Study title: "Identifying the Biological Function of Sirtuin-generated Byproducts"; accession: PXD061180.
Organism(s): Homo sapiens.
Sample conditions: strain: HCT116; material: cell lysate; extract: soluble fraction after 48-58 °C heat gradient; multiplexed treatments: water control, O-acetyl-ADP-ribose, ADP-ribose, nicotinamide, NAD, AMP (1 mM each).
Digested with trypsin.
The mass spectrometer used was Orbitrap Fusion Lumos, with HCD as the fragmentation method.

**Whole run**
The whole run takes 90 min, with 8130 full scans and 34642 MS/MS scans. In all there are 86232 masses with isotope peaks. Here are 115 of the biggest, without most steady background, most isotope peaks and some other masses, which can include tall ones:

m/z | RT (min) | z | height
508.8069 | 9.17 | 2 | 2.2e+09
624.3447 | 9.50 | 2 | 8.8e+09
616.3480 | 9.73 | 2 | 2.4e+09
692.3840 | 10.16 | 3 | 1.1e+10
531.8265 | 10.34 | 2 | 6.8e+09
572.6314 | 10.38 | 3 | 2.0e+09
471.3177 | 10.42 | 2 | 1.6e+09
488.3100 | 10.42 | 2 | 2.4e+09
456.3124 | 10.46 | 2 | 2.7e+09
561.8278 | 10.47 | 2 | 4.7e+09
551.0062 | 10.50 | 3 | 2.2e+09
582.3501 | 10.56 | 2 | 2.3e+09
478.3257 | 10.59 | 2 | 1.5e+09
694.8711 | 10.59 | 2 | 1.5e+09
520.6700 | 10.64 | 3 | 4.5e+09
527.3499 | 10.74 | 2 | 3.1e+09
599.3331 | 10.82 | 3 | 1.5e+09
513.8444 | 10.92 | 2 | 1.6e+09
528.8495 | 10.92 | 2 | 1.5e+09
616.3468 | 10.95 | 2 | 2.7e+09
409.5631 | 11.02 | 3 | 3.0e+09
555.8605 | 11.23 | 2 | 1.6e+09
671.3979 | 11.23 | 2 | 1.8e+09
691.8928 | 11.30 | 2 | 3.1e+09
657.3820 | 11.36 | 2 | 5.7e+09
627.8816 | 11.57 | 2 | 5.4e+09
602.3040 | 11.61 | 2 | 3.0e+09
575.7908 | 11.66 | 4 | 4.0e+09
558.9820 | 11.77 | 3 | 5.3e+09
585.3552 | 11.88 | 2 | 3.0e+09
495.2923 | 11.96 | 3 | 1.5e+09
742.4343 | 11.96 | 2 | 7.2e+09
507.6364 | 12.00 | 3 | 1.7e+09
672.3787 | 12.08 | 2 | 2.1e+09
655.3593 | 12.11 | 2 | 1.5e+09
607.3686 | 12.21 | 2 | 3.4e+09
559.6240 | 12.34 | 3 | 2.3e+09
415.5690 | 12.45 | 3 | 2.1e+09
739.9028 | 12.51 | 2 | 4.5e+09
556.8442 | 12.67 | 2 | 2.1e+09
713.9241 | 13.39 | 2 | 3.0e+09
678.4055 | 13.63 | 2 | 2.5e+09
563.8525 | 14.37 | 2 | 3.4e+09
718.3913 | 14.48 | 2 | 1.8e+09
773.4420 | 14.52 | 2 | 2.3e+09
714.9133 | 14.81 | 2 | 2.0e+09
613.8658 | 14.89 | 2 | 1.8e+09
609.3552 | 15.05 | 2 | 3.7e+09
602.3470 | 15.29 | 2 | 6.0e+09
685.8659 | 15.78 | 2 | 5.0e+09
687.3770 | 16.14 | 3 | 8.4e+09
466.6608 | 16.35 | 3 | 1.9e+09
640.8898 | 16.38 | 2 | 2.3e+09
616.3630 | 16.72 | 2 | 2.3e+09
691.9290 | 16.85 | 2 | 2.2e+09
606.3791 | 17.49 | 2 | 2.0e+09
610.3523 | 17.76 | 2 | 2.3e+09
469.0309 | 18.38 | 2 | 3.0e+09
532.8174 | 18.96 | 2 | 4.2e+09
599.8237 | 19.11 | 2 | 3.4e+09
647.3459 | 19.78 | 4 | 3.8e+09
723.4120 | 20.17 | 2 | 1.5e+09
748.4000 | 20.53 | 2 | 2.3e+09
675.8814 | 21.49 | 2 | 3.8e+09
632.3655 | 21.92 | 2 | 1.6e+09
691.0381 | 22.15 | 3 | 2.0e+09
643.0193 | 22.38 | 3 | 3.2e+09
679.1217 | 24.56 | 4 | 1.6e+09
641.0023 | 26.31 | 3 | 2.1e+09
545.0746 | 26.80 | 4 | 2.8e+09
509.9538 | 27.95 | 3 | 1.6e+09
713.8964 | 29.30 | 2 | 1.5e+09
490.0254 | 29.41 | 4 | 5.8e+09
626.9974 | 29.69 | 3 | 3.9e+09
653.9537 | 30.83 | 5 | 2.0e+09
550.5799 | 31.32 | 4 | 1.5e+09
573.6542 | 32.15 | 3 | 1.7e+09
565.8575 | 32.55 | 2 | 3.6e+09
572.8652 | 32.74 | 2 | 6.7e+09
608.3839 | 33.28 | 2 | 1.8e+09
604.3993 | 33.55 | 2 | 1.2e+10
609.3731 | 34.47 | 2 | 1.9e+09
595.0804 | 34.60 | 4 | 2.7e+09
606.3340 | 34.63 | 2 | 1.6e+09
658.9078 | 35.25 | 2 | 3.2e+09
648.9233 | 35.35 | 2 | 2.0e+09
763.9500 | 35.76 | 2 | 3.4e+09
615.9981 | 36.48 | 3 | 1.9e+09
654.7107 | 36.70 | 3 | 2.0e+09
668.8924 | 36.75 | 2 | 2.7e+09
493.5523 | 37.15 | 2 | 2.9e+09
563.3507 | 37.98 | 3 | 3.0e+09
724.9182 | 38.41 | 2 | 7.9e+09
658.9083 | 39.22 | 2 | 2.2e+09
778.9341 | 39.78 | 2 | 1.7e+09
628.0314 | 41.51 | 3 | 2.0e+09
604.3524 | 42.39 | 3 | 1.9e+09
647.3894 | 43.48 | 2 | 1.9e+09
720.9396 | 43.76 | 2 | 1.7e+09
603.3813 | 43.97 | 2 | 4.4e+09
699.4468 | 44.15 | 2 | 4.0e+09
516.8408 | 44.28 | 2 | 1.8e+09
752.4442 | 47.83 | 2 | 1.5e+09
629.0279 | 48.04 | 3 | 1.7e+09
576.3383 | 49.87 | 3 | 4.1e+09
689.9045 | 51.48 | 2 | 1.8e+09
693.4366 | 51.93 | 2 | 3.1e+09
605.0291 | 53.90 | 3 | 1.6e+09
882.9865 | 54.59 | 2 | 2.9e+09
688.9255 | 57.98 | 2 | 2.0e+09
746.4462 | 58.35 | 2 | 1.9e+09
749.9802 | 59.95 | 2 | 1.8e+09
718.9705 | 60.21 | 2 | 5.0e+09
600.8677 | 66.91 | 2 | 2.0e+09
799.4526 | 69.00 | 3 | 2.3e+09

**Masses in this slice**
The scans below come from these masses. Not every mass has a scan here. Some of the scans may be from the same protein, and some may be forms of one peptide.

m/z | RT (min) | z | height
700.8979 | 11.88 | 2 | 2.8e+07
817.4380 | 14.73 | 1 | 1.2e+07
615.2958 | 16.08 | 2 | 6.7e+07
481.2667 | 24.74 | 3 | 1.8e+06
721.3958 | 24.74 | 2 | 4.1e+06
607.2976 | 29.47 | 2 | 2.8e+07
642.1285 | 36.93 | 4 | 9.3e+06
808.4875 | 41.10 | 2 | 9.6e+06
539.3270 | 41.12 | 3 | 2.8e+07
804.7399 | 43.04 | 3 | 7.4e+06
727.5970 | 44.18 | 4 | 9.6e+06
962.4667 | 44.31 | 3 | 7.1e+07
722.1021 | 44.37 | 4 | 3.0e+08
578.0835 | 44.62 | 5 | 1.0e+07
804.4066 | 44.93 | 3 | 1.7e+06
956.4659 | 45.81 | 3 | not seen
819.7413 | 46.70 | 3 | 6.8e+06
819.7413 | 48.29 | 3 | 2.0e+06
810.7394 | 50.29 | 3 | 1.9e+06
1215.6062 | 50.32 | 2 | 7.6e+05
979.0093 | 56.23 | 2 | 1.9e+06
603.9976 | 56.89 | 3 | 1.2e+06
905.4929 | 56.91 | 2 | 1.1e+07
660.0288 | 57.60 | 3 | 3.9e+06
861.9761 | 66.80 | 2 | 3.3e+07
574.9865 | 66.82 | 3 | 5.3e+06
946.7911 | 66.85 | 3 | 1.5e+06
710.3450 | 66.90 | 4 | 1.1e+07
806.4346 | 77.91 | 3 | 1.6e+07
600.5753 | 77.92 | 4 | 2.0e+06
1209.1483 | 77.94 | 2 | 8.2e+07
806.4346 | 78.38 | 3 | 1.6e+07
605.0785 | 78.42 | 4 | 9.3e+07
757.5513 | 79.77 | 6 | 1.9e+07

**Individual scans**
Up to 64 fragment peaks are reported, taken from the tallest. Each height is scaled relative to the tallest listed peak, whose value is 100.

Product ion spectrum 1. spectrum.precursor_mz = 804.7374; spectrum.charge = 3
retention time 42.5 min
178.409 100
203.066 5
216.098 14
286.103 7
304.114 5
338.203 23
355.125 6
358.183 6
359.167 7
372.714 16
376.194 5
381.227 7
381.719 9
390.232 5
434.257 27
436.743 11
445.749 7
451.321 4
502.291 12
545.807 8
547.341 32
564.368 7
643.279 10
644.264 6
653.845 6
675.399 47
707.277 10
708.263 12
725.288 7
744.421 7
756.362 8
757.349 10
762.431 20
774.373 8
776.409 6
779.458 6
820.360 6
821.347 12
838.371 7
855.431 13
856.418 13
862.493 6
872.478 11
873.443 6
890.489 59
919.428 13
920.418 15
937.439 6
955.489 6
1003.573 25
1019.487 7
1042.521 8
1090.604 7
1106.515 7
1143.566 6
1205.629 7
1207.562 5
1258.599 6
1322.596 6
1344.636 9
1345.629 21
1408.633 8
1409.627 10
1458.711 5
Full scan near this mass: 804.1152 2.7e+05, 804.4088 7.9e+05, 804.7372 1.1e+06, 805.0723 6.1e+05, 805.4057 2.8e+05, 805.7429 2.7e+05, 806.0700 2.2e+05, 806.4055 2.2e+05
Putative peptide: no reliable match

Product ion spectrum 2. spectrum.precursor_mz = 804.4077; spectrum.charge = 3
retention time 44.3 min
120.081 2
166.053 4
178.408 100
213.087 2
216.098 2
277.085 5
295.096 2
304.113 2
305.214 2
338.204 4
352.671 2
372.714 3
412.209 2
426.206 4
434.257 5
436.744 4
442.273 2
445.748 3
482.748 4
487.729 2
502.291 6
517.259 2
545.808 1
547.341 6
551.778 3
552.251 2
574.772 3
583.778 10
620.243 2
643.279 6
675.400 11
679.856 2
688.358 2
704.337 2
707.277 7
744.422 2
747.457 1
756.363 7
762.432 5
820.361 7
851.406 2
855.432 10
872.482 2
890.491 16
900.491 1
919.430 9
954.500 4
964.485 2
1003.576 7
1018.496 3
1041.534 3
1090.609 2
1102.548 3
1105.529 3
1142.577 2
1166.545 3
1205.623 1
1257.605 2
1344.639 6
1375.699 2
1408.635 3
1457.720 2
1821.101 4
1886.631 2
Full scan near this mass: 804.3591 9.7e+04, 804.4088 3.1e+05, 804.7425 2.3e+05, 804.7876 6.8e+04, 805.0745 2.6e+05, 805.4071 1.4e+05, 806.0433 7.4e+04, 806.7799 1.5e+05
Putative peptide: [+304.2071]-ELQSQISDTSVVLSM[+15.9949]D[-18.0106]NSR
Conf.: 45%
Alternatives: [+304.2071]-ELQSQISDTSVVLSM[+15.9949]DNS[-18.0106]R (35%)
Source protein: Keratin, type II cytoskeletal 8 (KRT8, P05787) (or a close relative)
Marked peaks (first sequence): 304.11 = internal SDT, 305.21 = intact tag, 434.26 = b1, 547.34 = b2, 620.24 = y5, 643.28 = y6-CH4SO, 675.40 = b3, 707.28 = y6, 744.42 = b4-H2O, 756.36 = y7-CH4SO, 762.43 = b4, 820.36 = y7, 855.43 = y8-CH4SO, 872.48 = b5-H2O, 890.49 = b5, 919.43 = y8, 954.50 = y9-CH4SO, 1003.58 = b6, 1018.50 = y9, 1041.53 = y10-CH4SO, 1090.61 = b7, 1105.53 = y10, 1142.58 = y11-CH4SO, 1205.62 = b8, 1257.61 = y12-CH4SO, 1344.64 = y13-CH4SO, 1375.70 = b10-H2O, 1408.64 = y13, 1457.72 = y14-CH4SO

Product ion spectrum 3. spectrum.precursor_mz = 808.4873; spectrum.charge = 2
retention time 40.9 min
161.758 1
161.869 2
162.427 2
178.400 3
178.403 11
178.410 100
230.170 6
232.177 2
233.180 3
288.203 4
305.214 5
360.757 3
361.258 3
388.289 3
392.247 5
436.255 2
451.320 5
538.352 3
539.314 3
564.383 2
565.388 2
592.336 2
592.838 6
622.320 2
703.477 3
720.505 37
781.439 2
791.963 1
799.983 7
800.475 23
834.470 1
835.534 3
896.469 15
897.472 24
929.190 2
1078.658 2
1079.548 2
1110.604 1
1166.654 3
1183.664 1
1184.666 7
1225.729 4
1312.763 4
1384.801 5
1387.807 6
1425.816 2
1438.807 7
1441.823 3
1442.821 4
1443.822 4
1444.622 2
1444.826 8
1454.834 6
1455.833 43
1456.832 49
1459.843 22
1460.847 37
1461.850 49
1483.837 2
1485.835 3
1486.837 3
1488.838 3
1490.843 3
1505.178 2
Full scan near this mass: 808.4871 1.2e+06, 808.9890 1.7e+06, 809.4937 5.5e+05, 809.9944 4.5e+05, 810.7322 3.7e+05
Putative peptide: [+304.2071]-SFLEDIRK[+304.2071]
Conf.: 90%
Alternatives: none found
Source protein: 6-phosphogluconate dehydrogenase, decarboxylating (PGD, P52209)
Marked peaks: 305.21 = intact tag, 392.25 = b1, 451.32 = y1, 539.31 = b2, 703.48 = y3-NH3, 720.51 = y3, 781.44 = b4, 835.53 = y4, 896.47 = b5

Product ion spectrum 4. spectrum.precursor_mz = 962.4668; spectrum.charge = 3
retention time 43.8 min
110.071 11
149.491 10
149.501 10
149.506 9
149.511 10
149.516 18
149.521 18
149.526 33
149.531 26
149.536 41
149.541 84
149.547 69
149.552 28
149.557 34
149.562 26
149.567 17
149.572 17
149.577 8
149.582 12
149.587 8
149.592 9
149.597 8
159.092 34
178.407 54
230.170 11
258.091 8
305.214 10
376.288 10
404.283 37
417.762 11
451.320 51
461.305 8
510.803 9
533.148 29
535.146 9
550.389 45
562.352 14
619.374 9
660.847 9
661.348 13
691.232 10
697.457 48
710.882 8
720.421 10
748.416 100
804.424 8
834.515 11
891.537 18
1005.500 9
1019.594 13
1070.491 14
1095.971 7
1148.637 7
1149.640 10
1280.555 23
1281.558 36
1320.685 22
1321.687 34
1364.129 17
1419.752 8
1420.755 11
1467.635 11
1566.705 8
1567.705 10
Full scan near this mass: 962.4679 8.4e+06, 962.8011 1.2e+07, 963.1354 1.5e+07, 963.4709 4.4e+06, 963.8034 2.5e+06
Putative peptide: [+304.2071]-VGTGEPC[+57.0215]C[+57.0215]DWVGDEGAGHFVK[+304.2071]
Conf.: 99%
Alternatives: none found
Source protein: 6-phosphogluconate dehydrogenase, decarboxylating (PGD, P52209)
Marked peaks: 110.07 = imm. H, 159.09 = imm. W, 305.21 = intact tag, 376.29 = a1, 404.28 = b1, 417.76 = y4²⁺, 451.32 = y1, 461.31 = b2, 533.15 = internal PC[+57.0215]C[+57.0215]D, 550.39 = y2, 562.35 = b3, 619.37 = b4, 660.85 = y10²⁺, 661.35 = y10²⁺ 13C, 697.46 = y3, 720.42 = a5, 748.42 = b5, 834.52 = y4, 891.54 = y5, 1005.50 = b7, 1019.59 = y7, 1148.64 = y8, 1149.64 = y8 13C, 1280.56 = b9, 1281.56 = b9 13C, 1320.69 = y10, 1321.69 = y10 13C, 1419.75 = y11, 1420.76 = y11 13C

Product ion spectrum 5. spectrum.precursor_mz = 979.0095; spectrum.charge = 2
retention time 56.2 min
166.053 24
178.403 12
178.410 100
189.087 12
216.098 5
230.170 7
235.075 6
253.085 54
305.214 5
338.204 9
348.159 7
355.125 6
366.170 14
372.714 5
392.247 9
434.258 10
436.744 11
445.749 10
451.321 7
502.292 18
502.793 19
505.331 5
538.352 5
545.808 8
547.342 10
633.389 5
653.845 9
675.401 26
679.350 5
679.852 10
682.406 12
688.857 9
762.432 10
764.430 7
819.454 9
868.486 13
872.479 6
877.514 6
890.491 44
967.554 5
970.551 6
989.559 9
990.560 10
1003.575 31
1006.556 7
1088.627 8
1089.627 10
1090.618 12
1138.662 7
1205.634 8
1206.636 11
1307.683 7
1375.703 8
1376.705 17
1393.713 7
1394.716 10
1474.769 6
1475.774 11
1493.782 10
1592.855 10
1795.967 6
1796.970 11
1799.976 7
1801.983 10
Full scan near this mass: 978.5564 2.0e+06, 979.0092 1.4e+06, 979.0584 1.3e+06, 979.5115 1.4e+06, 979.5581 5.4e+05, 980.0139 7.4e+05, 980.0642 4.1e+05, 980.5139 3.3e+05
Putative peptide: [+304.2071]-ELQSQISDTSVVLSM[+15.9949]
Conf.: 99%
Alternatives: none found
Source protein: Keratin, type II cytoskeletal 8 (KRT8, P05787) (or a close relative)
Marked peaks: 166.05 = y1, 189.09 = y2-CH4SO, 235.08 = y2-H2O, 253.09 = y2, 305.21 = intact tag, 348.16 = y3-H2O, 366.17 = y3, 434.26 = b1, 547.34 = b2, 675.40 = b3, 762.43 = b4, 872.48 = b5-H2O, 890.49 = b5, 1003.58 = b6, 1205.63 = b8, 1206.64 = b8 13C, 1375.70 = b10-H2O, 1393.71 = b10, 1394.72 = b10 13C, 1474.77 = b11-H2O

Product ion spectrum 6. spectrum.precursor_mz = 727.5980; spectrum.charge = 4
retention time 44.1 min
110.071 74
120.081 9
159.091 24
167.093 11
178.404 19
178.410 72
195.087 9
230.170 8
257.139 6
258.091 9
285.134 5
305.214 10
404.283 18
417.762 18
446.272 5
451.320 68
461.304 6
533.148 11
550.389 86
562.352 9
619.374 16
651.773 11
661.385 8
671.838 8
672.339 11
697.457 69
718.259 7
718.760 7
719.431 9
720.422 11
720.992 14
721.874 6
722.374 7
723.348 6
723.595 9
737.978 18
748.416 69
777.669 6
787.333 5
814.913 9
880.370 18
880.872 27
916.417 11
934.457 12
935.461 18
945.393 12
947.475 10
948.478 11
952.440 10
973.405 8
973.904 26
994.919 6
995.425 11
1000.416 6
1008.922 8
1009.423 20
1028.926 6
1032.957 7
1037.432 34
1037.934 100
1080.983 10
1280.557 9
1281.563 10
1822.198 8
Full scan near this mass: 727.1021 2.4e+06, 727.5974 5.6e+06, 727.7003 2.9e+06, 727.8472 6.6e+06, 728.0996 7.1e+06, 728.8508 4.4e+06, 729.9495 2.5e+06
Against scan 4, this peptide measures about 21.98 Da heavier. The peaks in common include scan 4's b3, b4, b5, b9, y1, y2, y3 and y4²⁺. Moved by the same mass, divided by the ion's charge: that scan's y10²⁺ to 671.84.
Putative peptide: [+304.2071]-VGTGEPC[+57.0215]C[+57.0215]DWVGDEGAGHFVK[+304.2071] and a sodium ion in place of a proton (+21.982 Da), position not fixed by the fragments
Conf.: 90%
Alternatives: none found
Source protein: 6-phosphogluconate dehydrogenase, decarboxylating (PGD, P52209)
Marked peaks: 110.07 = imm. H, 120.08 = imm. F, 159.09 = imm. W, 167.09 = internal GH-CO, 195.09 = internal GH, 257.14 = internal HF-CO, 258.09 = internal PC[+57.0215], 285.13 = internal HF, 305.21 = intact tag, 404.28 = b1, 417.76 = y4²⁺, 446.27 = y5²⁺, 451.32 = y1, 461.30 = b2, 533.15 = internal PC[+57.0215]C[+57.0215]D, 550.39 = y2, 562.35 = b3, 619.37 = b4, 671.84 = y10²⁺, 672.34 = y10²⁺ 13C, 697.46 = y3, 720.42 = a5, 748.42 = b5, 1280.56 = b9, 1281.56 = b9 13C

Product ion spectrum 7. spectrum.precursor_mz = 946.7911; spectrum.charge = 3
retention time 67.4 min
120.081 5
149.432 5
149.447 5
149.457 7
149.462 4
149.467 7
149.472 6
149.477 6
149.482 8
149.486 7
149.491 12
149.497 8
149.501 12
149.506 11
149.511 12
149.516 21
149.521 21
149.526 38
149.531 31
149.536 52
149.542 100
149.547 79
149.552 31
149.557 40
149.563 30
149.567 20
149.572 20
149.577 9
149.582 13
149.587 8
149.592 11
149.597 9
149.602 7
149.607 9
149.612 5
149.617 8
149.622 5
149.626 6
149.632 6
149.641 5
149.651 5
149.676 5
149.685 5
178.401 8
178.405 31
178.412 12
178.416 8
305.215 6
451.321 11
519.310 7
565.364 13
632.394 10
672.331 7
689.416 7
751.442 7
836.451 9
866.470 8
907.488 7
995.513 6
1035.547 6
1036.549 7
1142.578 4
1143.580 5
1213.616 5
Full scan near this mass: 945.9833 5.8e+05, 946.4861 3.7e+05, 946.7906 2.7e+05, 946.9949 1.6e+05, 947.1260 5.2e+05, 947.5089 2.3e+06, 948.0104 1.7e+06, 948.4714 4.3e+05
Putative peptide: [+304.2071]-DVLGM[+15.9949]AQDEM[+15.9949]AQAFEDWNK[+304.2071]
Conf.: 90%
Alternatives: none found
Source protein: 6-phosphogluconate dehydrogenase, decarboxylating (PGD, P52209)
Marked peaks: 120.08 = imm. F, 305.22 = intact tag, 451.32 = y1, 519.31 = b2, 565.36 = y2, 632.39 = b3, 689.42 = b4, 751.44 = y3, 836.45 = b5, 866.47 = y4, 907.49 = b6, 995.51 = y5, 1035.55 = b7, 1036.55 = b7 13C, 1142.58 = y6, 1143.58 = y6 13C, 1213.62 = y7

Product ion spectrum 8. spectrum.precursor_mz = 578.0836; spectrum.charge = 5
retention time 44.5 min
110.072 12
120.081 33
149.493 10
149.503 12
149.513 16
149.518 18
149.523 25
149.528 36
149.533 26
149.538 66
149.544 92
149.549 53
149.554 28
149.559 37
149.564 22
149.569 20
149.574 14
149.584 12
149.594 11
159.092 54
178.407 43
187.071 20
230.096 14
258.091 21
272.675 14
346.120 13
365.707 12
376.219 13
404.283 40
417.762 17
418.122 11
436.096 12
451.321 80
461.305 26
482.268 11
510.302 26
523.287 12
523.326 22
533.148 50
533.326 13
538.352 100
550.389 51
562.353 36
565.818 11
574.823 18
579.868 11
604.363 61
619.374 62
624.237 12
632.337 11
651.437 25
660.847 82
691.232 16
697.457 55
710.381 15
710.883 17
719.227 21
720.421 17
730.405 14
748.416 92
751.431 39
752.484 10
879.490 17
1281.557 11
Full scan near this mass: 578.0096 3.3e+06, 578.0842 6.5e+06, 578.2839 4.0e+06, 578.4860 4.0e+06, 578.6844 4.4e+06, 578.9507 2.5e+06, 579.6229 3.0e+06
Putative peptide: [+304.2071]-VGTGEPC[+57.0215]C[+57.0215]DWVGDEGAGHFVK[+304.2071] with an M+1 precursor
Conf.: 99%
Alternatives: none found
Source protein: 6-phosphogluconate dehydrogenase, decarboxylating (PGD, P52209)
Marked peaks: 110.07 = imm. H, 120.08 = imm. F, 159.09 = imm. W, 404.28 = b1, 417.76 = y4²⁺, 418.12 = internal PC[+57.0215]C[+57.0215], 436.10 = internal C[+57.0215]C[+57.0215]D, 451.32 = y1, 461.31 = b2, 510.30 = y7²⁺, 533.15 = internal PC[+57.0215]C[+57.0215]D, 550.39 = y2, 562.35 = b3, 565.82 = y8-H2O²⁺, 574.82 = y8²⁺, 619.37 = b4, 632.34 = y9²⁺, 660.85 = y10²⁺, 697.46 = y3, 710.38 = y11²⁺, 710.88 = y11²⁺ 13C, 719.23 = internal PC[+57.0215]C[+57.0215]DW, 720.42 = a5, 730.41 = b5-H2O, 748.42 = b5

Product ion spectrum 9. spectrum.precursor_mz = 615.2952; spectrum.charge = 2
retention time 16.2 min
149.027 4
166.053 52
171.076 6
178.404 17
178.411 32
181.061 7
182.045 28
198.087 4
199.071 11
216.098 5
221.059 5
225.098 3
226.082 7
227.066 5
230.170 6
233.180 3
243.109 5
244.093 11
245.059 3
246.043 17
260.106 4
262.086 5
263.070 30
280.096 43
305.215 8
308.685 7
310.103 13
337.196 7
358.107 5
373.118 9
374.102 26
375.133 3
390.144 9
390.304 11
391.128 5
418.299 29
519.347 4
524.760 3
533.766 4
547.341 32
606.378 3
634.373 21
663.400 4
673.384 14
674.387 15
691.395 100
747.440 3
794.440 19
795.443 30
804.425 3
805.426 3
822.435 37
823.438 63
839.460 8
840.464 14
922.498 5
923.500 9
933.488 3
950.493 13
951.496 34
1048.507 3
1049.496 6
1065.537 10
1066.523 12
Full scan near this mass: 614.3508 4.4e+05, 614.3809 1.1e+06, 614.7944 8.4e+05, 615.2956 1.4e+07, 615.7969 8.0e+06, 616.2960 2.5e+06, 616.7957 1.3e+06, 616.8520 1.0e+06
Putative peptide: [+304.2071]-LESGMQNM[+15.9949]
Conf.: 99%
Alternatives: none found
Source protein: Keratin, type II cytoskeletal 8 (KRT8, P05787) (or a close relative)
Marked peaks: 166.05 = y1, 216.10 = y2-CH4SO, 243.11 = internal QN, 260.11 = internal MQ, 262.09 = y2-H2O, 263.07 = y2-NH3, 280.10 = y2, 305.22 = intact tag, 390.14 = y3-H2O, 390.30 = a1, 391.13 = y3-NH3, 418.30 = b1, 519.35 = a2, 547.34 = b2, 606.38 = a3, 634.37 = b3, 663.40 = a4, 673.38 = b4-H2O, 691.40 = b4, 794.44 = a5, 804.43 = b5-H2O, 822.44 = b5, 922.50 = a6, 950.49 = b6

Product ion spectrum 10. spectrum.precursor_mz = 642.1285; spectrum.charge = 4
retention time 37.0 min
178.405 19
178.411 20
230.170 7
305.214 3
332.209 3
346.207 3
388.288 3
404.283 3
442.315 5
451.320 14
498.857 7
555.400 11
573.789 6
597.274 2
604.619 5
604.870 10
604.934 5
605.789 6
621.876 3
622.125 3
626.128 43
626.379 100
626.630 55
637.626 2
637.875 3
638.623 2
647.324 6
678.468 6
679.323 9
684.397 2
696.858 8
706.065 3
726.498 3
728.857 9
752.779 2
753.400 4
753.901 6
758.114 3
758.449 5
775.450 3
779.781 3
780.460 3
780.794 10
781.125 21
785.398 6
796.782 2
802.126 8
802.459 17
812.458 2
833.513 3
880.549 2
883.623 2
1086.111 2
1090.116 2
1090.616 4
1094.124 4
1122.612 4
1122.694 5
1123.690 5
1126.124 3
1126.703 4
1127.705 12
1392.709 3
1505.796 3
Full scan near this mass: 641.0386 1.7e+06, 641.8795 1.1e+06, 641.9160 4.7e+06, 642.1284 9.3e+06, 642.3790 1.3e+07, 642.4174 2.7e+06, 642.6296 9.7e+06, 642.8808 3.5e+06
Putative peptide: [+304.2071]-RTEM[+15.9949]ENEFVLIK[+304.2071]K[+304.2071]
Conf.: 99%
Alternatives: none found
Source protein: Keratin, type II cytoskeletal 8 (KRT8, P05787) (or a close relative)
Marked peaks: 305.21 = intact tag, 346.21 = b3²⁺, 442.32 = y2²⁺, 451.32 = y1, 498.86 = y3²⁺, 555.40 = y4²⁺, 597.27 = b7-NH3²⁺, 604.93 = y5²⁺, 605.79 = b7²⁺, 626.13 = prec-CH4SO⁴⁺, 626.38 = prec-CH4SO⁴⁺ 13C, 626.63 = prec-CH4SO⁴⁺ 13C2, 637.63 = prec-H2O⁴⁺, 637.88 = prec-NH3⁴⁺, 678.47 = y6²⁺, 679.32 = b8²⁺, 728.86 = b9²⁺, 785.40 = b10²⁺, 883.62 = y2, 1392.71 = b9-CH4SO, 1505.80 = b10-CH4SO

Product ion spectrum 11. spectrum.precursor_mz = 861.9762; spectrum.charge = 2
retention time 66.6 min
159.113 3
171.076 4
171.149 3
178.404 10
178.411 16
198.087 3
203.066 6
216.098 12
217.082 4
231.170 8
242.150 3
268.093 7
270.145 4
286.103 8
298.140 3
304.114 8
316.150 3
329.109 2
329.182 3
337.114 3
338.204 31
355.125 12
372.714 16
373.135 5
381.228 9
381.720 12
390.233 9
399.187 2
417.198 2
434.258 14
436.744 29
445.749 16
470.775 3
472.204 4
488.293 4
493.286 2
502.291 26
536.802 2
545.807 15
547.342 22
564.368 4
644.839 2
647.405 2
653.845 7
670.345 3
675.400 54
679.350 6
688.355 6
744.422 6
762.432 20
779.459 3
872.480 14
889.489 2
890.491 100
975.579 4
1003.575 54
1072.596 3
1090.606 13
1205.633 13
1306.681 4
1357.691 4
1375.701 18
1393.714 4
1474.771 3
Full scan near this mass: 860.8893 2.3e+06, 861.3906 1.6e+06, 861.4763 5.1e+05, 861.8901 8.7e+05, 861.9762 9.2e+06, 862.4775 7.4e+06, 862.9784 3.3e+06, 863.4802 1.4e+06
Against scan 5, this peptide measures about 234.07 Da lighter. The peaks in common include scan 5's b1, b2, b3, b4, b5, b6, b8 and b10.
Putative peptide: [+304.2071]-ELQSQISDTSVVL
Conf.: 99%
Alternatives: none found
Source protein: Keratin, type II cytoskeletal 8 (KRT8, P05787) (or a close relative)
Marked peaks: 198.09 = internal QS-H2O, 203.07 = internal SD, 216.10 = internal QS, 217.08 = internal DT, 231.17 = y2, 242.15 = internal LQ, 286.10 = internal SDT-H2O, 298.14 = internal ISD-H2O, 304.11 = internal SDT, 316.15 = internal ISD, 329.18 = internal LQS, 417.20 = internal ISDT, 434.26 = b1, 547.34 = b2, 647.41 = a3, 675.40 = b3, 744.42 = b4-H2O, 762.43 = b4, 872.48 = b5-H2O, 890.49 = b5, 975.58 = a6, 1003.58 = b6, 1072.60 = b7-H2O, 1090.61 = b7, 1205.63 = b8, 1306.68 = b9, 1375.70 = b10-H2O, 1393.71 = b10, 1474.77 = b11-H2O

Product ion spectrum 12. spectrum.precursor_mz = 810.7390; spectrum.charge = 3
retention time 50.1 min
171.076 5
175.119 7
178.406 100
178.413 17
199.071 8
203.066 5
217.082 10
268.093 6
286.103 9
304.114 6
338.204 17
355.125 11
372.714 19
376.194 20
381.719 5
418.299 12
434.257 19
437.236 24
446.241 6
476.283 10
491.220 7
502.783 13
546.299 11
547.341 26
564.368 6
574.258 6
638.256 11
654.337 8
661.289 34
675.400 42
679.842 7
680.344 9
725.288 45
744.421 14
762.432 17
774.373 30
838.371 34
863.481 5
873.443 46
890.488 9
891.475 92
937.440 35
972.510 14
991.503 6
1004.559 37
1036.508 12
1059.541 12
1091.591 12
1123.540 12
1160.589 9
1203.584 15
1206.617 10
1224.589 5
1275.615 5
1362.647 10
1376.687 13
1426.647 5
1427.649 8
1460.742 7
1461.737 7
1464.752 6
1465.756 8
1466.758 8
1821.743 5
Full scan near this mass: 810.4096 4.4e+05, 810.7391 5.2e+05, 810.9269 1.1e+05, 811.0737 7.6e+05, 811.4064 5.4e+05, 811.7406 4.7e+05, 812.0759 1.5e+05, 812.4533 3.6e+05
Relative to scan 5, this peptide measures about 473.19 Da heavier. The peaks in common include that scan's b1, b2, b3 and b4.
Putative peptide: [+304.2071]-ELQSQ[+0.9840]ISDTSVVLSM[+15.9949]DNSR
Conf.: 99%
Alternatives: none found
Source protein: Keratin, type II cytoskeletal 8 (KRT8, P05787) (or a close relative)
Marked peaks: 175.12 = y1, 199.07 = internal SQ[+0.9840]-H2O, 203.07 = internal SD, 217.08 = internal SQ[+0.9840], 286.10 = internal SDT-H2O, 304.11 = internal SDT, 376.19 = y3, 434.26 = b1, 491.22 = y4, 547.34 = b2, 574.26 = y5-CH4SO, 638.26 = y5, 661.29 = y6-CH4SO, 675.40 = b3, 725.29 = y6, 744.42 = b4-H2O, 762.43 = b4, 774.37 = y7-CH4SO, 838.37 = y7, 863.48 = a5, 873.44 = y8-CH4SO, 891.48 = b5, 937.44 = y8, 972.51 = y9-CH4SO, 1004.56 = b6, 1036.51 = y9, 1059.54 = y10-CH4SO, 1091.59 = b7, 1123.54 = y10, 1160.59 = y11-CH4SO, 1206.62 = b8, 1224.59 = y11, 1275.62 = y12-CH4SO, 1362.65 = y13-CH4SO, 1376.69 = b10-H2O, 1426.65 = y13, 1427.65 = y13 13C

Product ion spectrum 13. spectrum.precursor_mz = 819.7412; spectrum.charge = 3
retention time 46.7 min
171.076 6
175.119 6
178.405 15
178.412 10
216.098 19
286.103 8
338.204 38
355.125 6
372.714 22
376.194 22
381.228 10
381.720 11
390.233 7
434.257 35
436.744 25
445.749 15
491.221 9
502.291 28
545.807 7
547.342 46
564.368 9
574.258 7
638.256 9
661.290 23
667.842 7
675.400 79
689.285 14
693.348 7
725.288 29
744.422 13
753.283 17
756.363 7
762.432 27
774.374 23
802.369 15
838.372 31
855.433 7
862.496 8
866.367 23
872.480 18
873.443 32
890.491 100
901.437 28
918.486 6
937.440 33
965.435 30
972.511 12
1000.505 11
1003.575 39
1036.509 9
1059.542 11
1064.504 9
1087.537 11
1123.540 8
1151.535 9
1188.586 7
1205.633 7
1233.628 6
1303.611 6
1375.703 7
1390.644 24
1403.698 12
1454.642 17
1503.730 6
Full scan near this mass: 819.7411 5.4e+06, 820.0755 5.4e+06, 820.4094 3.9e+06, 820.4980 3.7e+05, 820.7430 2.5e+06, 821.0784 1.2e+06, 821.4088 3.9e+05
Putative peptide: [+304.2071]-ELQSQISDT[+27.9949]SVVLSM[+15.9949]DNSR
Conf.: 45%
Alternatives: [+304.2071]-ELQSQISDTS[+27.9949]VVLSM[+15.9949]DNSR (15%); [+304.2071]-ELQSQIS[+27.9949]DTSVVLSM[+15.9949]DNSR (15%); [+304.2071]-ELQSQISDTSVVLS[+27.9949]M[+15.9949]DNSR (15%)
Source protein: Keratin, type II cytoskeletal 8 (KRT8, P05787) (or a close relative)
Marked peaks (first sequence): 175.12 = y1, 216.10 = internal QS, 376.19 = y3, 434.26 = b1, 491.22 = y4, 547.34 = b2, 574.26 = y5-CH4SO, 638.26 = y5, 661.29 = y6-CH4SO, 675.40 = b3, 725.29 = y6, 744.42 = b4-H2O, 762.43 = b4, 774.37 = y7-CH4SO, 838.37 = y7, 862.50 = a5, 872.48 = b5-H2O, 873.44 = y8-CH4SO, 890.49 = b5, 937.44 = y8, 972.51 = y9-CH4SO, 1003.58 = b6, 1036.51 = y9, 1059.54 = y10-CH4SO, 1123.54 = y10, 1188.59 = y11-CH4SO, 1205.63 = b8, 1303.61 = y12-CH4SO, 1390.64 = y13-CH4SO, 1403.70 = b10-H2O, 1454.64 = y13, 1503.73 = y14-CH4SO

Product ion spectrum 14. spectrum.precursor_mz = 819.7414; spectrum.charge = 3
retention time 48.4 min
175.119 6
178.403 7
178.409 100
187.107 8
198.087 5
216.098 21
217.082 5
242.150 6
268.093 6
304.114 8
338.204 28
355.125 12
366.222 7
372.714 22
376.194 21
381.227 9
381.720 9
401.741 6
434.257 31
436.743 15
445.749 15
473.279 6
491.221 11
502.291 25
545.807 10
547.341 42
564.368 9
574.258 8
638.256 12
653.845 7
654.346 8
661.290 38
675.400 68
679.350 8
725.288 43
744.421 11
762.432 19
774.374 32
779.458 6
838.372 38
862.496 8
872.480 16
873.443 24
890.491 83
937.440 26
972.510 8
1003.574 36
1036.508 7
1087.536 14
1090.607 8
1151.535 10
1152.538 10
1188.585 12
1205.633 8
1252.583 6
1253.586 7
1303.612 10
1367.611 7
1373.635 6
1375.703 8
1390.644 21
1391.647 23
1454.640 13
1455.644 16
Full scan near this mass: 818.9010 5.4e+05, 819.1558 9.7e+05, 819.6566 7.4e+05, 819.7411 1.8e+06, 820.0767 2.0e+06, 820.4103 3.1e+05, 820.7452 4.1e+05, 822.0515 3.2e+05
Against scan 12, this peptide measures about 27.01 Da heavier. The peaks in common include that scan's y1, y3, y4, y5, y6, y7, y8 and y9.
Putative peptide: [+304.2071]-ELQSQISDTS[+27.9949]VVLSM[+15.9949]DNSR
Conf.: 90%
Alternatives: none found
Source protein: Keratin, type II cytoskeletal 8 (KRT8, P05787) (or a close relative)
Marked peaks: 175.12 = y1, 198.09 = internal QS-H2O, 216.10 = internal QS, 217.08 = internal DT, 242.15 = internal LQ, 304.11 = internal SDT, 376.19 = y3, 434.26 = b1, 491.22 = y4, 547.34 = b2, 574.26 = y5-CH4SO, 638.26 = y5, 661.29 = y6-CH4SO, 675.40 = b3, 725.29 = y6, 744.42 = b4-H2O, 762.43 = b4, 774.37 = y7-CH4SO, 838.37 = y7, 862.50 = a5, 872.48 = b5-H2O, 873.44 = y8-CH4SO, 890.49 = b5, 937.44 = y8, 972.51 = y9-CH4SO, 1003.57 = b6, 1036.51 = y9, 1087.54 = y10-CH4SO, 1090.61 = b7, 1151.54 = y10, 1152.54 = y10 13C, 1188.59 = y11-CH4SO, 1205.63 = b8, 1252.58 = y11, 1253.59 = y11 13C, 1303.61 = y12-CH4SO, 1367.61 = y12, 1390.64 = y13-CH4SO, 1391.65 = y13-CH4SO 13C, 1454.64 = y13, 1455.64 = y13 13C

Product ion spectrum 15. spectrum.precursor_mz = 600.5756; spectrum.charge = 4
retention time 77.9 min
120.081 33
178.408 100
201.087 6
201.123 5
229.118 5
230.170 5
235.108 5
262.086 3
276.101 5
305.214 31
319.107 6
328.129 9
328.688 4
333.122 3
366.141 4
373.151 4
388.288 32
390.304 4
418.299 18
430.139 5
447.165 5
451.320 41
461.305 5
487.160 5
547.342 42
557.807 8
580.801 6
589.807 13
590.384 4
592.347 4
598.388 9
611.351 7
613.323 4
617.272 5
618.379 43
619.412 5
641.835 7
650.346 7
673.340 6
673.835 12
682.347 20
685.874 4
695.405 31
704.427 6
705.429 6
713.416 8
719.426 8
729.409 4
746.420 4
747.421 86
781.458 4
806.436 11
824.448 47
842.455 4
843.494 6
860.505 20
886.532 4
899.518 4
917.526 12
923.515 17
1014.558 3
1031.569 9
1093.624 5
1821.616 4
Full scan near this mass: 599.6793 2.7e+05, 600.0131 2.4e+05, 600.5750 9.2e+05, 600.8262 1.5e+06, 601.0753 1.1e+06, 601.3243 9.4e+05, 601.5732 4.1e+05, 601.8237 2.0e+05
Putative peptide: no peptide assigned

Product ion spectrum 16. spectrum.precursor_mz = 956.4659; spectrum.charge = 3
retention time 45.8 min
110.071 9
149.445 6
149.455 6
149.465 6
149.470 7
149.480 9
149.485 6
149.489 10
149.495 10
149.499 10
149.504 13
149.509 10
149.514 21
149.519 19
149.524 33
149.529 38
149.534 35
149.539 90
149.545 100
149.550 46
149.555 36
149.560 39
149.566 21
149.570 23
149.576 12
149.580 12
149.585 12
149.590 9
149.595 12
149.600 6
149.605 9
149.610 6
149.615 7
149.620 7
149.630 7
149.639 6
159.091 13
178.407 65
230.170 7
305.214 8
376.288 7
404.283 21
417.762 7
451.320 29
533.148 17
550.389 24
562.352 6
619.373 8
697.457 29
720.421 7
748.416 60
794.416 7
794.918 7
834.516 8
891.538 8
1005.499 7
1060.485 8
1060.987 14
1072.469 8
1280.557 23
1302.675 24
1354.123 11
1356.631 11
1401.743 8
Relative to scan 4, this peptide measures about 18.00 Da lighter. Shared peaks include scan 4's b7, b9, y1, y2, y3, y4, y4²⁺ and y5. Moved by the same mass: that scan's y10 to 1302.68, y11 to 1401.74.
Putative peptide: [+304.2071]-VGTGEPC[+57.0215]C[+57.0215]DWVGD[-18.0106]EGAGHFVK[+304.2071]
Conf.: 55%
Alternatives: [+304.2071]-VGTGEPC[+57.0215]C[+57.0215]DWVGDE[-18.0106]GAGHFVK[+304.2071] (30%)
Source protein: 6-phosphogluconate dehydrogenase, decarboxylating (PGD, P52209)
Marked peaks (first sequence): 110.07 = imm. H, 159.09 = imm. W, 305.21 = intact tag, 376.29 = a1, 404.28 = b1, 417.76 = y4²⁺, 451.32 = y1, 533.15 = internal PC[+57.0215]C[+57.0215]D, 550.39 = y2, 562.35 = b3, 619.37 = b4, 697.46 = y3, 720.42 = a5, 748.42 = b5, 794.42 = y12²⁺, 794.92 = y12²⁺ 13C, 834.52 = y4, 891.54 = y5, 1005.50 = b7, 1060.49 = y16²⁺, 1060.99 = y16²⁺ 13C, 1280.56 = b9, 1302.68 = y10, 1401.74 = y11

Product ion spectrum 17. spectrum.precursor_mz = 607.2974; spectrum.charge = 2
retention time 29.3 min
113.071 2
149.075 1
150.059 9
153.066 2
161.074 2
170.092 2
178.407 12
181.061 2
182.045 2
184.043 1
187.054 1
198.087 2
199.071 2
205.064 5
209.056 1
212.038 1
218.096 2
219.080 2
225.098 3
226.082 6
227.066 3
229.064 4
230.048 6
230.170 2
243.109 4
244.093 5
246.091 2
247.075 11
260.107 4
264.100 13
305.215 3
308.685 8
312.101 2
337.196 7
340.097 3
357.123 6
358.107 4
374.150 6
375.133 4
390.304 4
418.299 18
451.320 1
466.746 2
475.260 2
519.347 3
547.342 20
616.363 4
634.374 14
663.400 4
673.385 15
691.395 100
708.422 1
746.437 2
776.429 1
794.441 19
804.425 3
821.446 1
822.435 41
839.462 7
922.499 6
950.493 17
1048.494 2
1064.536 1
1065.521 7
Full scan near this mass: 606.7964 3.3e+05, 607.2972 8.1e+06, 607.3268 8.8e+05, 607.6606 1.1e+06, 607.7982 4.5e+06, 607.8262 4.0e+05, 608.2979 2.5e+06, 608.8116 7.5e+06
Against scan 9, this peptide measures about 16.00 Da lighter. The peaks in common include that scan's b1, b2, b3, b4, b5 and b6. Moved by the same mass: that scan's y1 to 150.06, y2 to 264.10.
Putative peptide: [+304.2071]-LESGMQNM
Conf.: 99%
Alternatives: none found
Source protein: Keratin, type II cytoskeletal 8 (KRT8, P05787) (or a close relative)
Marked peaks: 150.06 = y1, 243.11 = internal QN, 246.09 = y2-H2O, 247.08 = y2-NH3, 260.11 = internal MQ, 264.10 = y2, 305.22 = intact tag, 374.15 = y3-H2O, 375.13 = y3-NH3, 390.30 = a1, 418.30 = b1, 519.35 = a2, 547.34 = b2, 616.36 = b3-H2O, 634.37 = b3, 663.40 = a4, 673.39 = b4-H2O, 691.40 = b4, 794.44 = a5, 804.43 = b5-H2O, 822.44 = b5, 922.50 = a6, 950.49 = b6, 1064.54 = b7

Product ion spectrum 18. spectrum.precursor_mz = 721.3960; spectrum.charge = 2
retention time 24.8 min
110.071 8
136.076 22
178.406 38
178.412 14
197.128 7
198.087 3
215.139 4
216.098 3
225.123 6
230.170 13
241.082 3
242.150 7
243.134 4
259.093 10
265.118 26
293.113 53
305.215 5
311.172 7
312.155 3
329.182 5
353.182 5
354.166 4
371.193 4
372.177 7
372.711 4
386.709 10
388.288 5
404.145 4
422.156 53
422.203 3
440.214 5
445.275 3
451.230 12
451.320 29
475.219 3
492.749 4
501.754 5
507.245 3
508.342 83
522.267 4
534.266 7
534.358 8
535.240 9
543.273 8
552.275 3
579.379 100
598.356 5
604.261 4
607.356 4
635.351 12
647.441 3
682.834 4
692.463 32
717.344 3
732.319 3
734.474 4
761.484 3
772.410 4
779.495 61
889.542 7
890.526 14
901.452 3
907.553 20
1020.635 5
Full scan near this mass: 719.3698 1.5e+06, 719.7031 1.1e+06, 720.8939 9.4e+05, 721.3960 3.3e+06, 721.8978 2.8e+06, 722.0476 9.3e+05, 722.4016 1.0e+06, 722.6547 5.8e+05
Putative peptide: YEELQSLAGK[+304.2071]
Conf.: 99%
Alternatives: none found
Source protein: Keratin, type II cytoskeletal 8 (KRT8, P05787) (or a close relative)
Marked peaks: 136.08 = imm. Y, 198.09 = internal QS-H2O, 215.14 = internal EL-CO, 216.10 = internal QS, 225.12 = internal EL-H2O, 241.08 = internal EE-H2O, 242.15 = internal LQ, 243.13 = internal EL, 259.09 = internal EE, 265.12 = a2, 293.11 = b2, 305.22 = intact tag, 311.17 = internal LQS-H2O, 329.18 = internal LQS, 353.18 = internal ELQ-H2O, 354.17 = internal EEL-H2O, 371.19 = internal ELQ, 372.18 = internal EEL, 404.15 = b3-H2O, 422.16 = b3, 445.28 = y6-H2O²⁺, 451.32 = y1, 507.25 = a4, 508.34 = y2, 535.24 = b4, 579.38 = y3, 692.46 = y4, 732.32 = b6-H2O, 761.48 = y5-H2O, 779.50 = y5, 889.54 = y6-H2O, 890.53 = y6-NH3, 907.55 = y6, 1020.64 = y7

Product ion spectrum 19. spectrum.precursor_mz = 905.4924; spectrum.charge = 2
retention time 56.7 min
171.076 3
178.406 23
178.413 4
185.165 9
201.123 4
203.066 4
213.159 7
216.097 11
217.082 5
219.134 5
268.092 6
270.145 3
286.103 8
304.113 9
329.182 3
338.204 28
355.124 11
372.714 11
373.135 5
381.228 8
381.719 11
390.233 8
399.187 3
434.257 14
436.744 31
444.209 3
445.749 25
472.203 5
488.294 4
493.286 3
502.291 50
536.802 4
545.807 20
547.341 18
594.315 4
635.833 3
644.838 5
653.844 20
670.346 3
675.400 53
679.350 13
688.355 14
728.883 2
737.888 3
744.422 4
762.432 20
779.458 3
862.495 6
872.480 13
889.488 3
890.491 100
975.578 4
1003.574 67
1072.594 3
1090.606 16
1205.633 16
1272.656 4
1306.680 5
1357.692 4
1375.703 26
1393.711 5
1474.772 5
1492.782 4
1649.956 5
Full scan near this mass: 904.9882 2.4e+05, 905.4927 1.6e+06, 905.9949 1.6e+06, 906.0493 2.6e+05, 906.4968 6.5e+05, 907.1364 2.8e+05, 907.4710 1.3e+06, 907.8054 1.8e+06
Compared with scan 11, the neutral mass is about 87.03 Da heavier. The peaks in common include scan 11's b3, b4, b5, b6, b7, b8, b9 and b10.
Putative peptide: [+304.2071]-ELQSQISDTSVVLS
Conf.: 99%
Alternatives: none found
Source protein: Keratin, type II cytoskeletal 8 (KRT8, P05787) (or a close relative)
Marked peaks: 185.17 = internal VL-CO, 201.12 = y2-H2O, 203.07 = internal SD, 213.16 = internal VL, 216.10 = internal QS, 217.08 = internal DT, 219.13 = y2, 286.10 = internal SDT-H2O, 304.11 = internal SDT, 329.18 = internal LQS, 434.26 = b1, 444.21 = internal QISD, 547.34 = b2, 675.40 = b3, 744.42 = b4-H2O, 762.43 = b4, 862.50 = a5, 872.48 = b5-H2O, 890.49 = b5, 975.58 = a6, 1003.57 = b6, 1072.59 = b7-H2O, 1090.61 = b7, 1205.63 = b8, 1306.68 = b9, 1375.70 = b10-H2O, 1393.71 = b10, 1474.77 = b11-H2O, 1492.78 = b11

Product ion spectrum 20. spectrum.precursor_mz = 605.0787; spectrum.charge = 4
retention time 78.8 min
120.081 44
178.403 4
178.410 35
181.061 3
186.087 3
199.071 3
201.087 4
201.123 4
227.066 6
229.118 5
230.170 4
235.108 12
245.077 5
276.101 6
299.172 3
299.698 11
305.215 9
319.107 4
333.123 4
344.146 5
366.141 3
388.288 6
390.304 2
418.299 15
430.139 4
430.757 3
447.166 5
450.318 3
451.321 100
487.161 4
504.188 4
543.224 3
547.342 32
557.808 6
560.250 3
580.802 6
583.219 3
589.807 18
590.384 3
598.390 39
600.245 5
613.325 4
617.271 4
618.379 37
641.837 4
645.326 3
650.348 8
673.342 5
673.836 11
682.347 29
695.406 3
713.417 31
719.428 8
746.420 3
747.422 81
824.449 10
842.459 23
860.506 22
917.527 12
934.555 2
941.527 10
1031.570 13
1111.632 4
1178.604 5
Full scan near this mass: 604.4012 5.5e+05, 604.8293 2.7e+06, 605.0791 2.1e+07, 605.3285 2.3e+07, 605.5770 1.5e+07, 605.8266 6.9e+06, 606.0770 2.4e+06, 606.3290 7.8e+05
Putative peptide: [+304.2071]-LEAELGNM[+15.9949]QGLVEDFK[+304.2071]
Conf.: 99%
Alternatives: none found
Source protein: Keratin, type II cytoskeletal 8 (KRT8, P05787) (or a close relative)
Marked peaks: 120.08 = imm. F, 186.09 = internal QG, 201.09 = internal EA, 201.12 = internal VE-CO, 227.07 = internal ED-H2O, 229.12 = internal VE, 245.08 = internal ED, 276.10 = internal M[+15.9949]Q, 299.17 = internal QGL, 299.70 = y2²⁺, 305.22 = intact tag, 319.11 = internal GNM[+15.9949], 333.12 = internal M[+15.9949]QG, 344.15 = internal VED, 390.30 = a1, 418.30 = b1, 447.17 = internal GNM[+15.9949]Q, 451.32 = y1, 547.34 = b2, 590.38 = a3, 598.39 = y2, 618.38 = b3, 695.41 = y3-H2O, 713.42 = y3, 719.43 = a4, 747.42 = b4, 824.45 = y4-H2O, 842.46 = y4, 860.51 = b5, 917.53 = b6, 941.53 = y5, 1031.57 = b7, 1111.63 = y7, 1178.60 = b8

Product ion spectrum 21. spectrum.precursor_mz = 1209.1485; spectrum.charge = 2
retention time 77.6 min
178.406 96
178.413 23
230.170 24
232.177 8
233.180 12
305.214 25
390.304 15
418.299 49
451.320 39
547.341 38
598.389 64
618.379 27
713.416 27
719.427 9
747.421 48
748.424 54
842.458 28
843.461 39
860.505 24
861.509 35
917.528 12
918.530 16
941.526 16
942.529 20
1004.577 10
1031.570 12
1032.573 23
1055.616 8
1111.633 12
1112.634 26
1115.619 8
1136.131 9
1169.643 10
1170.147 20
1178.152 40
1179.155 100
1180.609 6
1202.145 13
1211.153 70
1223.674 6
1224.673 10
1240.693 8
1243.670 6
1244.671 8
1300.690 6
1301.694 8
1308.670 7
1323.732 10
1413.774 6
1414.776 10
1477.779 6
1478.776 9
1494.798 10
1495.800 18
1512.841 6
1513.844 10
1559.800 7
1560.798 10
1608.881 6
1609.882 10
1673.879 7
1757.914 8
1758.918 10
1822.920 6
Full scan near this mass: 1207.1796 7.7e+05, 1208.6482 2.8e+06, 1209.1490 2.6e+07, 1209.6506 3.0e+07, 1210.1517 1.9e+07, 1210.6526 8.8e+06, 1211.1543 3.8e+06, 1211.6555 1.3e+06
Same neutral mass as scan 20, in a different charge state. Recurring here: scan 20's b6, b7, y1, y2, y3, y4, y5 and y7.
Putative peptide: [+304.2071]-LEAELGNM[+15.9949]QGLVEDFK[+304.2071]
Conf.: 99%
Alternatives: none found
Source protein: Keratin, type II cytoskeletal 8 (KRT8, P05787) (or a close relative)
Marked peaks: 305.21 = intact tag, 390.30 = a1, 418.30 = b1, 451.32 = y1, 547.34 = b2, 598.39 = y2, 618.38 = b3, 713.42 = y3, 719.43 = a4, 747.42 = b4, 842.46 = y4, 860.51 = b5, 917.53 = b6, 941.53 = y5, 1031.57 = b7, 1111.63 = y7

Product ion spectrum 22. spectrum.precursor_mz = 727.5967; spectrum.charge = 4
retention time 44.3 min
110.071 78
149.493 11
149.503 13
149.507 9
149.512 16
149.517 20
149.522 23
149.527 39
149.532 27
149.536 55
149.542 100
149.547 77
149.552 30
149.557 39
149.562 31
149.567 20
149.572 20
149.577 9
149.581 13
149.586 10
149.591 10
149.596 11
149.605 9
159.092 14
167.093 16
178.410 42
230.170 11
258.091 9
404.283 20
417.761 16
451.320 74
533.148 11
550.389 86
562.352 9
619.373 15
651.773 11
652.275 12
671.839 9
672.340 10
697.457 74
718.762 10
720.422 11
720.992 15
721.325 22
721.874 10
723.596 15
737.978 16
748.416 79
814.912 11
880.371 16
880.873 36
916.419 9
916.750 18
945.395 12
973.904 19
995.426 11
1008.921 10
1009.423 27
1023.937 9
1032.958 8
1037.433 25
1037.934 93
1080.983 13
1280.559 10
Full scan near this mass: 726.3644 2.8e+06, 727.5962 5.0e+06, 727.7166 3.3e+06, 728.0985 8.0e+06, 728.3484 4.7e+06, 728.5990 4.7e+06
The same precursor as scan 6 and at about the same time. Shared peaks include scan 6's b4, b5, b9, y1, y2, y3, y4²⁺ and y10²⁺.
Putative peptide: [+304.2071]-VGTGEPC[+57.0215]C[+57.0215]DWVGDEGAGHFVK[+304.2071] plus a sodium ion in place of a proton (+21.982 Da), site not determined
Conf.: 90%
Alternatives: none found
Source protein: 6-phosphogluconate dehydrogenase, decarboxylating (PGD, P52209)
Marked peaks: 110.07 = imm. H, 159.09 = imm. W, 404.28 = b1, 417.76 = y4²⁺, 451.32 = y1, 533.15 = internal PC[+57.0215]C[+57.0215]D, 550.39 = y2, 562.35 = b3, 619.37 = b4, 671.84 = y10²⁺, 672.34 = y10²⁺ 13C, 697.46 = y3, 720.42 = a5, 748.42 = b5, 1280.56 = b9

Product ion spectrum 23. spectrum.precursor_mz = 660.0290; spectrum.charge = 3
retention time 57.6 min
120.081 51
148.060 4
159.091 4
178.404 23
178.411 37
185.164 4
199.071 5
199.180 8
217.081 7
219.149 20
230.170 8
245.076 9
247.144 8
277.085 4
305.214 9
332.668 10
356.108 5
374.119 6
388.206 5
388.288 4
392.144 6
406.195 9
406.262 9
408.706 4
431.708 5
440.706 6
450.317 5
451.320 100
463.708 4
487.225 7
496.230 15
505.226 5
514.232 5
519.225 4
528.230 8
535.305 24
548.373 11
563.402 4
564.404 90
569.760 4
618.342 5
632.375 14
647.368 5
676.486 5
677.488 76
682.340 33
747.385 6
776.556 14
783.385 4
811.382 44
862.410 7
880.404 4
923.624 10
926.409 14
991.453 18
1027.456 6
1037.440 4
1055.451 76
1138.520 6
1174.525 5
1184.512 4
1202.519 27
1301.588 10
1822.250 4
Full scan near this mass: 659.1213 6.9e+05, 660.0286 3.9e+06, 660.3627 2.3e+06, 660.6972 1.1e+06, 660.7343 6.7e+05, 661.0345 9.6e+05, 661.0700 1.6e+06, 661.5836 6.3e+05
Putative peptide: [+304.2071]-TEM[+15.9949]EN[+0.9840]EFVLIK[+304.2071]
Conf.: 99%
Alternatives: none found
Source protein: Keratin, type II cytoskeletal 8 (KRT8, P05787) (or a close relative)
Marked peaks: 120.08 = imm. F, 217.08 = internal EN[+0.9840]-CO, 219.15 = internal FV-CO, 245.08 = internal EN[+0.9840], 247.14 = internal FV, 277.09 = internal EM[+15.9949], 305.21 = intact tag, 356.11 = internal EN[+0.9840]E-H2O, 374.12 = internal EN[+0.9840]E, 392.14 = internal N[+0.9840]EF, 406.26 = b1, 451.32 = y1, 535.31 = b2, 564.40 = y2, 618.34 = b3-CH4SO, 677.49 = y3, 682.34 = b3, 747.39 = b4-CH4SO, 776.56 = y4, 783.39 = a4, 811.38 = b4, 862.41 = b5-CH4SO, 923.62 = y5, 926.41 = b5, 991.45 = b6-CH4SO, 1027.46 = a6, 1037.44 = b6-H2O, 1055.45 = b6, 1138.52 = b7-CH4SO, 1174.53 = a7, 1184.51 = b7-H2O, 1202.52 = b7, 1301.59 = b8

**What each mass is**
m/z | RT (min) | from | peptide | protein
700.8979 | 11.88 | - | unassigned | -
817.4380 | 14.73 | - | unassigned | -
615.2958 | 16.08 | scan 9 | [+304.2071]-LESGMQNM[+15.9949] | KRT8 (or a close relative)
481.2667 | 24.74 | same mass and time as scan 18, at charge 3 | YEELQSLAGK[+304.2071] | KRT8 (or a close relative)
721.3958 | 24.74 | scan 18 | YEELQSLAGK[+304.2071] | KRT8 (or a close relative)
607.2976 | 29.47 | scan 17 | [+304.2071]-LESGMQNM | KRT8 (or a close relative)
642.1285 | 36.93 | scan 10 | [+304.2071]-RTEM[+15.9949]ENEFVLIK[+304.2071]K[+304.2071] | KRT8 (or a close relative)
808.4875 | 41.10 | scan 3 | [+304.2071]-SFLEDIRK[+304.2071] | PGD
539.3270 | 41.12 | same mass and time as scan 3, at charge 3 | [+304.2071]-SFLEDIRK[+304.2071] | PGD
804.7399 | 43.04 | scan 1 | unassigned | -
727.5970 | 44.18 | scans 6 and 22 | [+304.2071]-VGTGEPC[+57.0215]C[+57.0215]DWVGDEGAGHFVK[+304.2071], carrying a sodium ion in place of a proton (+21.982 Da) at an undetermined site | PGD
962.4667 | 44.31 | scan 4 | [+304.2071]-VGTGEPC[+57.0215]C[+57.0215]DWVGDEGAGHFVK[+304.2071] | PGD
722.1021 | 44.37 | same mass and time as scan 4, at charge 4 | [+304.2071]-VGTGEPC[+57.0215]C[+57.0215]DWVGDEGAGHFVK[+304.2071] | PGD
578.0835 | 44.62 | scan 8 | [+304.2071]-VGTGEPC[+57.0215]C[+57.0215]DWVGDEGAGHFVK[+304.2071] with an M+1 precursor | PGD
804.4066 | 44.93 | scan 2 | [+304.2071]-ELQSQISDTSVVLSM[+15.9949]D[-18.0106]NSR (site uncertain) | KRT8 (or a close relative)
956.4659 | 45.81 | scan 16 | [+304.2071]-VGTGEPC[+57.0215]C[+57.0215]DWVGD[-18.0106]EGAGHFVK[+304.2071] (site uncertain) | PGD
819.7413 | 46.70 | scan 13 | [+304.2071]-ELQSQISDT[+27.9949]SVVLSM[+15.9949]DNSR (site uncertain) | KRT8 (or a close relative)
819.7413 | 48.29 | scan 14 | [+304.2071]-ELQSQISDTS[+27.9949]VVLSM[+15.9949]DNSR | KRT8 (or a close relative)
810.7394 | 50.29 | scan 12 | [+304.2071]-ELQSQ[+0.9840]ISDTSVVLSM[+15.9949]DNSR | KRT8 (or a close relative)
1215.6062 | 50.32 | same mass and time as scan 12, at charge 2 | [+304.2071]-ELQSQ[+0.9840]ISDTSVVLSM[+15.9949]DNSR | KRT8 (or a close relative)
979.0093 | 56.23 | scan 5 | [+304.2071]-ELQSQISDTSVVLSM[+15.9949] | KRT8 (or a close relative)
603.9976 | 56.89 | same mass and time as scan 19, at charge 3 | [+304.2071]-ELQSQISDTSVVLS | KRT8 (or a close relative)
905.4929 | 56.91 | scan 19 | [+304.2071]-ELQSQISDTSVVLS | KRT8 (or a close relative)
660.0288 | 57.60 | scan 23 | [+304.2071]-TEM[+15.9949]EN[+0.9840]EFVLIK[+304.2071] | KRT8 (or a close relative)
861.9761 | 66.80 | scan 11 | [+304.2071]-ELQSQISDTSVVL | KRT8 (or a close relative)
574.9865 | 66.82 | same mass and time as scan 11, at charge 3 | [+304.2071]-ELQSQISDTSVVL | KRT8 (or a close relative)
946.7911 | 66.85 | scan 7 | [+304.2071]-DVLGM[+15.9949]AQDEM[+15.9949]AQAFEDWNK[+304.2071] | PGD
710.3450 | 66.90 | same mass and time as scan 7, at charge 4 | [+304.2071]-DVLGM[+15.9949]AQDEM[+15.9949]AQAFEDWNK[+304.2071] | PGD
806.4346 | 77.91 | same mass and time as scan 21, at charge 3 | [+304.2071]-LEAELGNM[+15.9949]QGLVEDFK[+304.2071] | KRT8 (or a close relative)
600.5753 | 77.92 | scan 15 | unassigned | -
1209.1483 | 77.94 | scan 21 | [+304.2071]-LEAELGNM[+15.9949]QGLVEDFK[+304.2071] | KRT8 (or a close relative)
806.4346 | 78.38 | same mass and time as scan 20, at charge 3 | [+304.2071]-LEAELGNM[+15.9949]QGLVEDFK[+304.2071] | KRT8 (or a close relative)
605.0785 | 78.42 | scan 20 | [+304.2071]-LEAELGNM[+15.9949]QGLVEDFK[+304.2071] | KRT8 (or a close relative)
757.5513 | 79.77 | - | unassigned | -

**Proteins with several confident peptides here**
- Scans 2, 5, 9, 10, 11, 12, 13, 14, 17, 18, 19, 20, 21 and 23: 9 peptides of Keratin, type II cytoskeletal 8 (KRT8, P05787). These scans cover residues 161-176, 186-198, 234-252, 286-295 and 402-409 of its 483 residues. 4 of the peptides could also come from a close relative.
- Scans 3, 4, 6, 7, 8, 16 and 22: 3 peptides of 6-phosphogluconate dehydrogenase, decarboxylating (PGD, P52209). These scans cover residues 164-184, 207-225 and 318-325 of its 483 residues.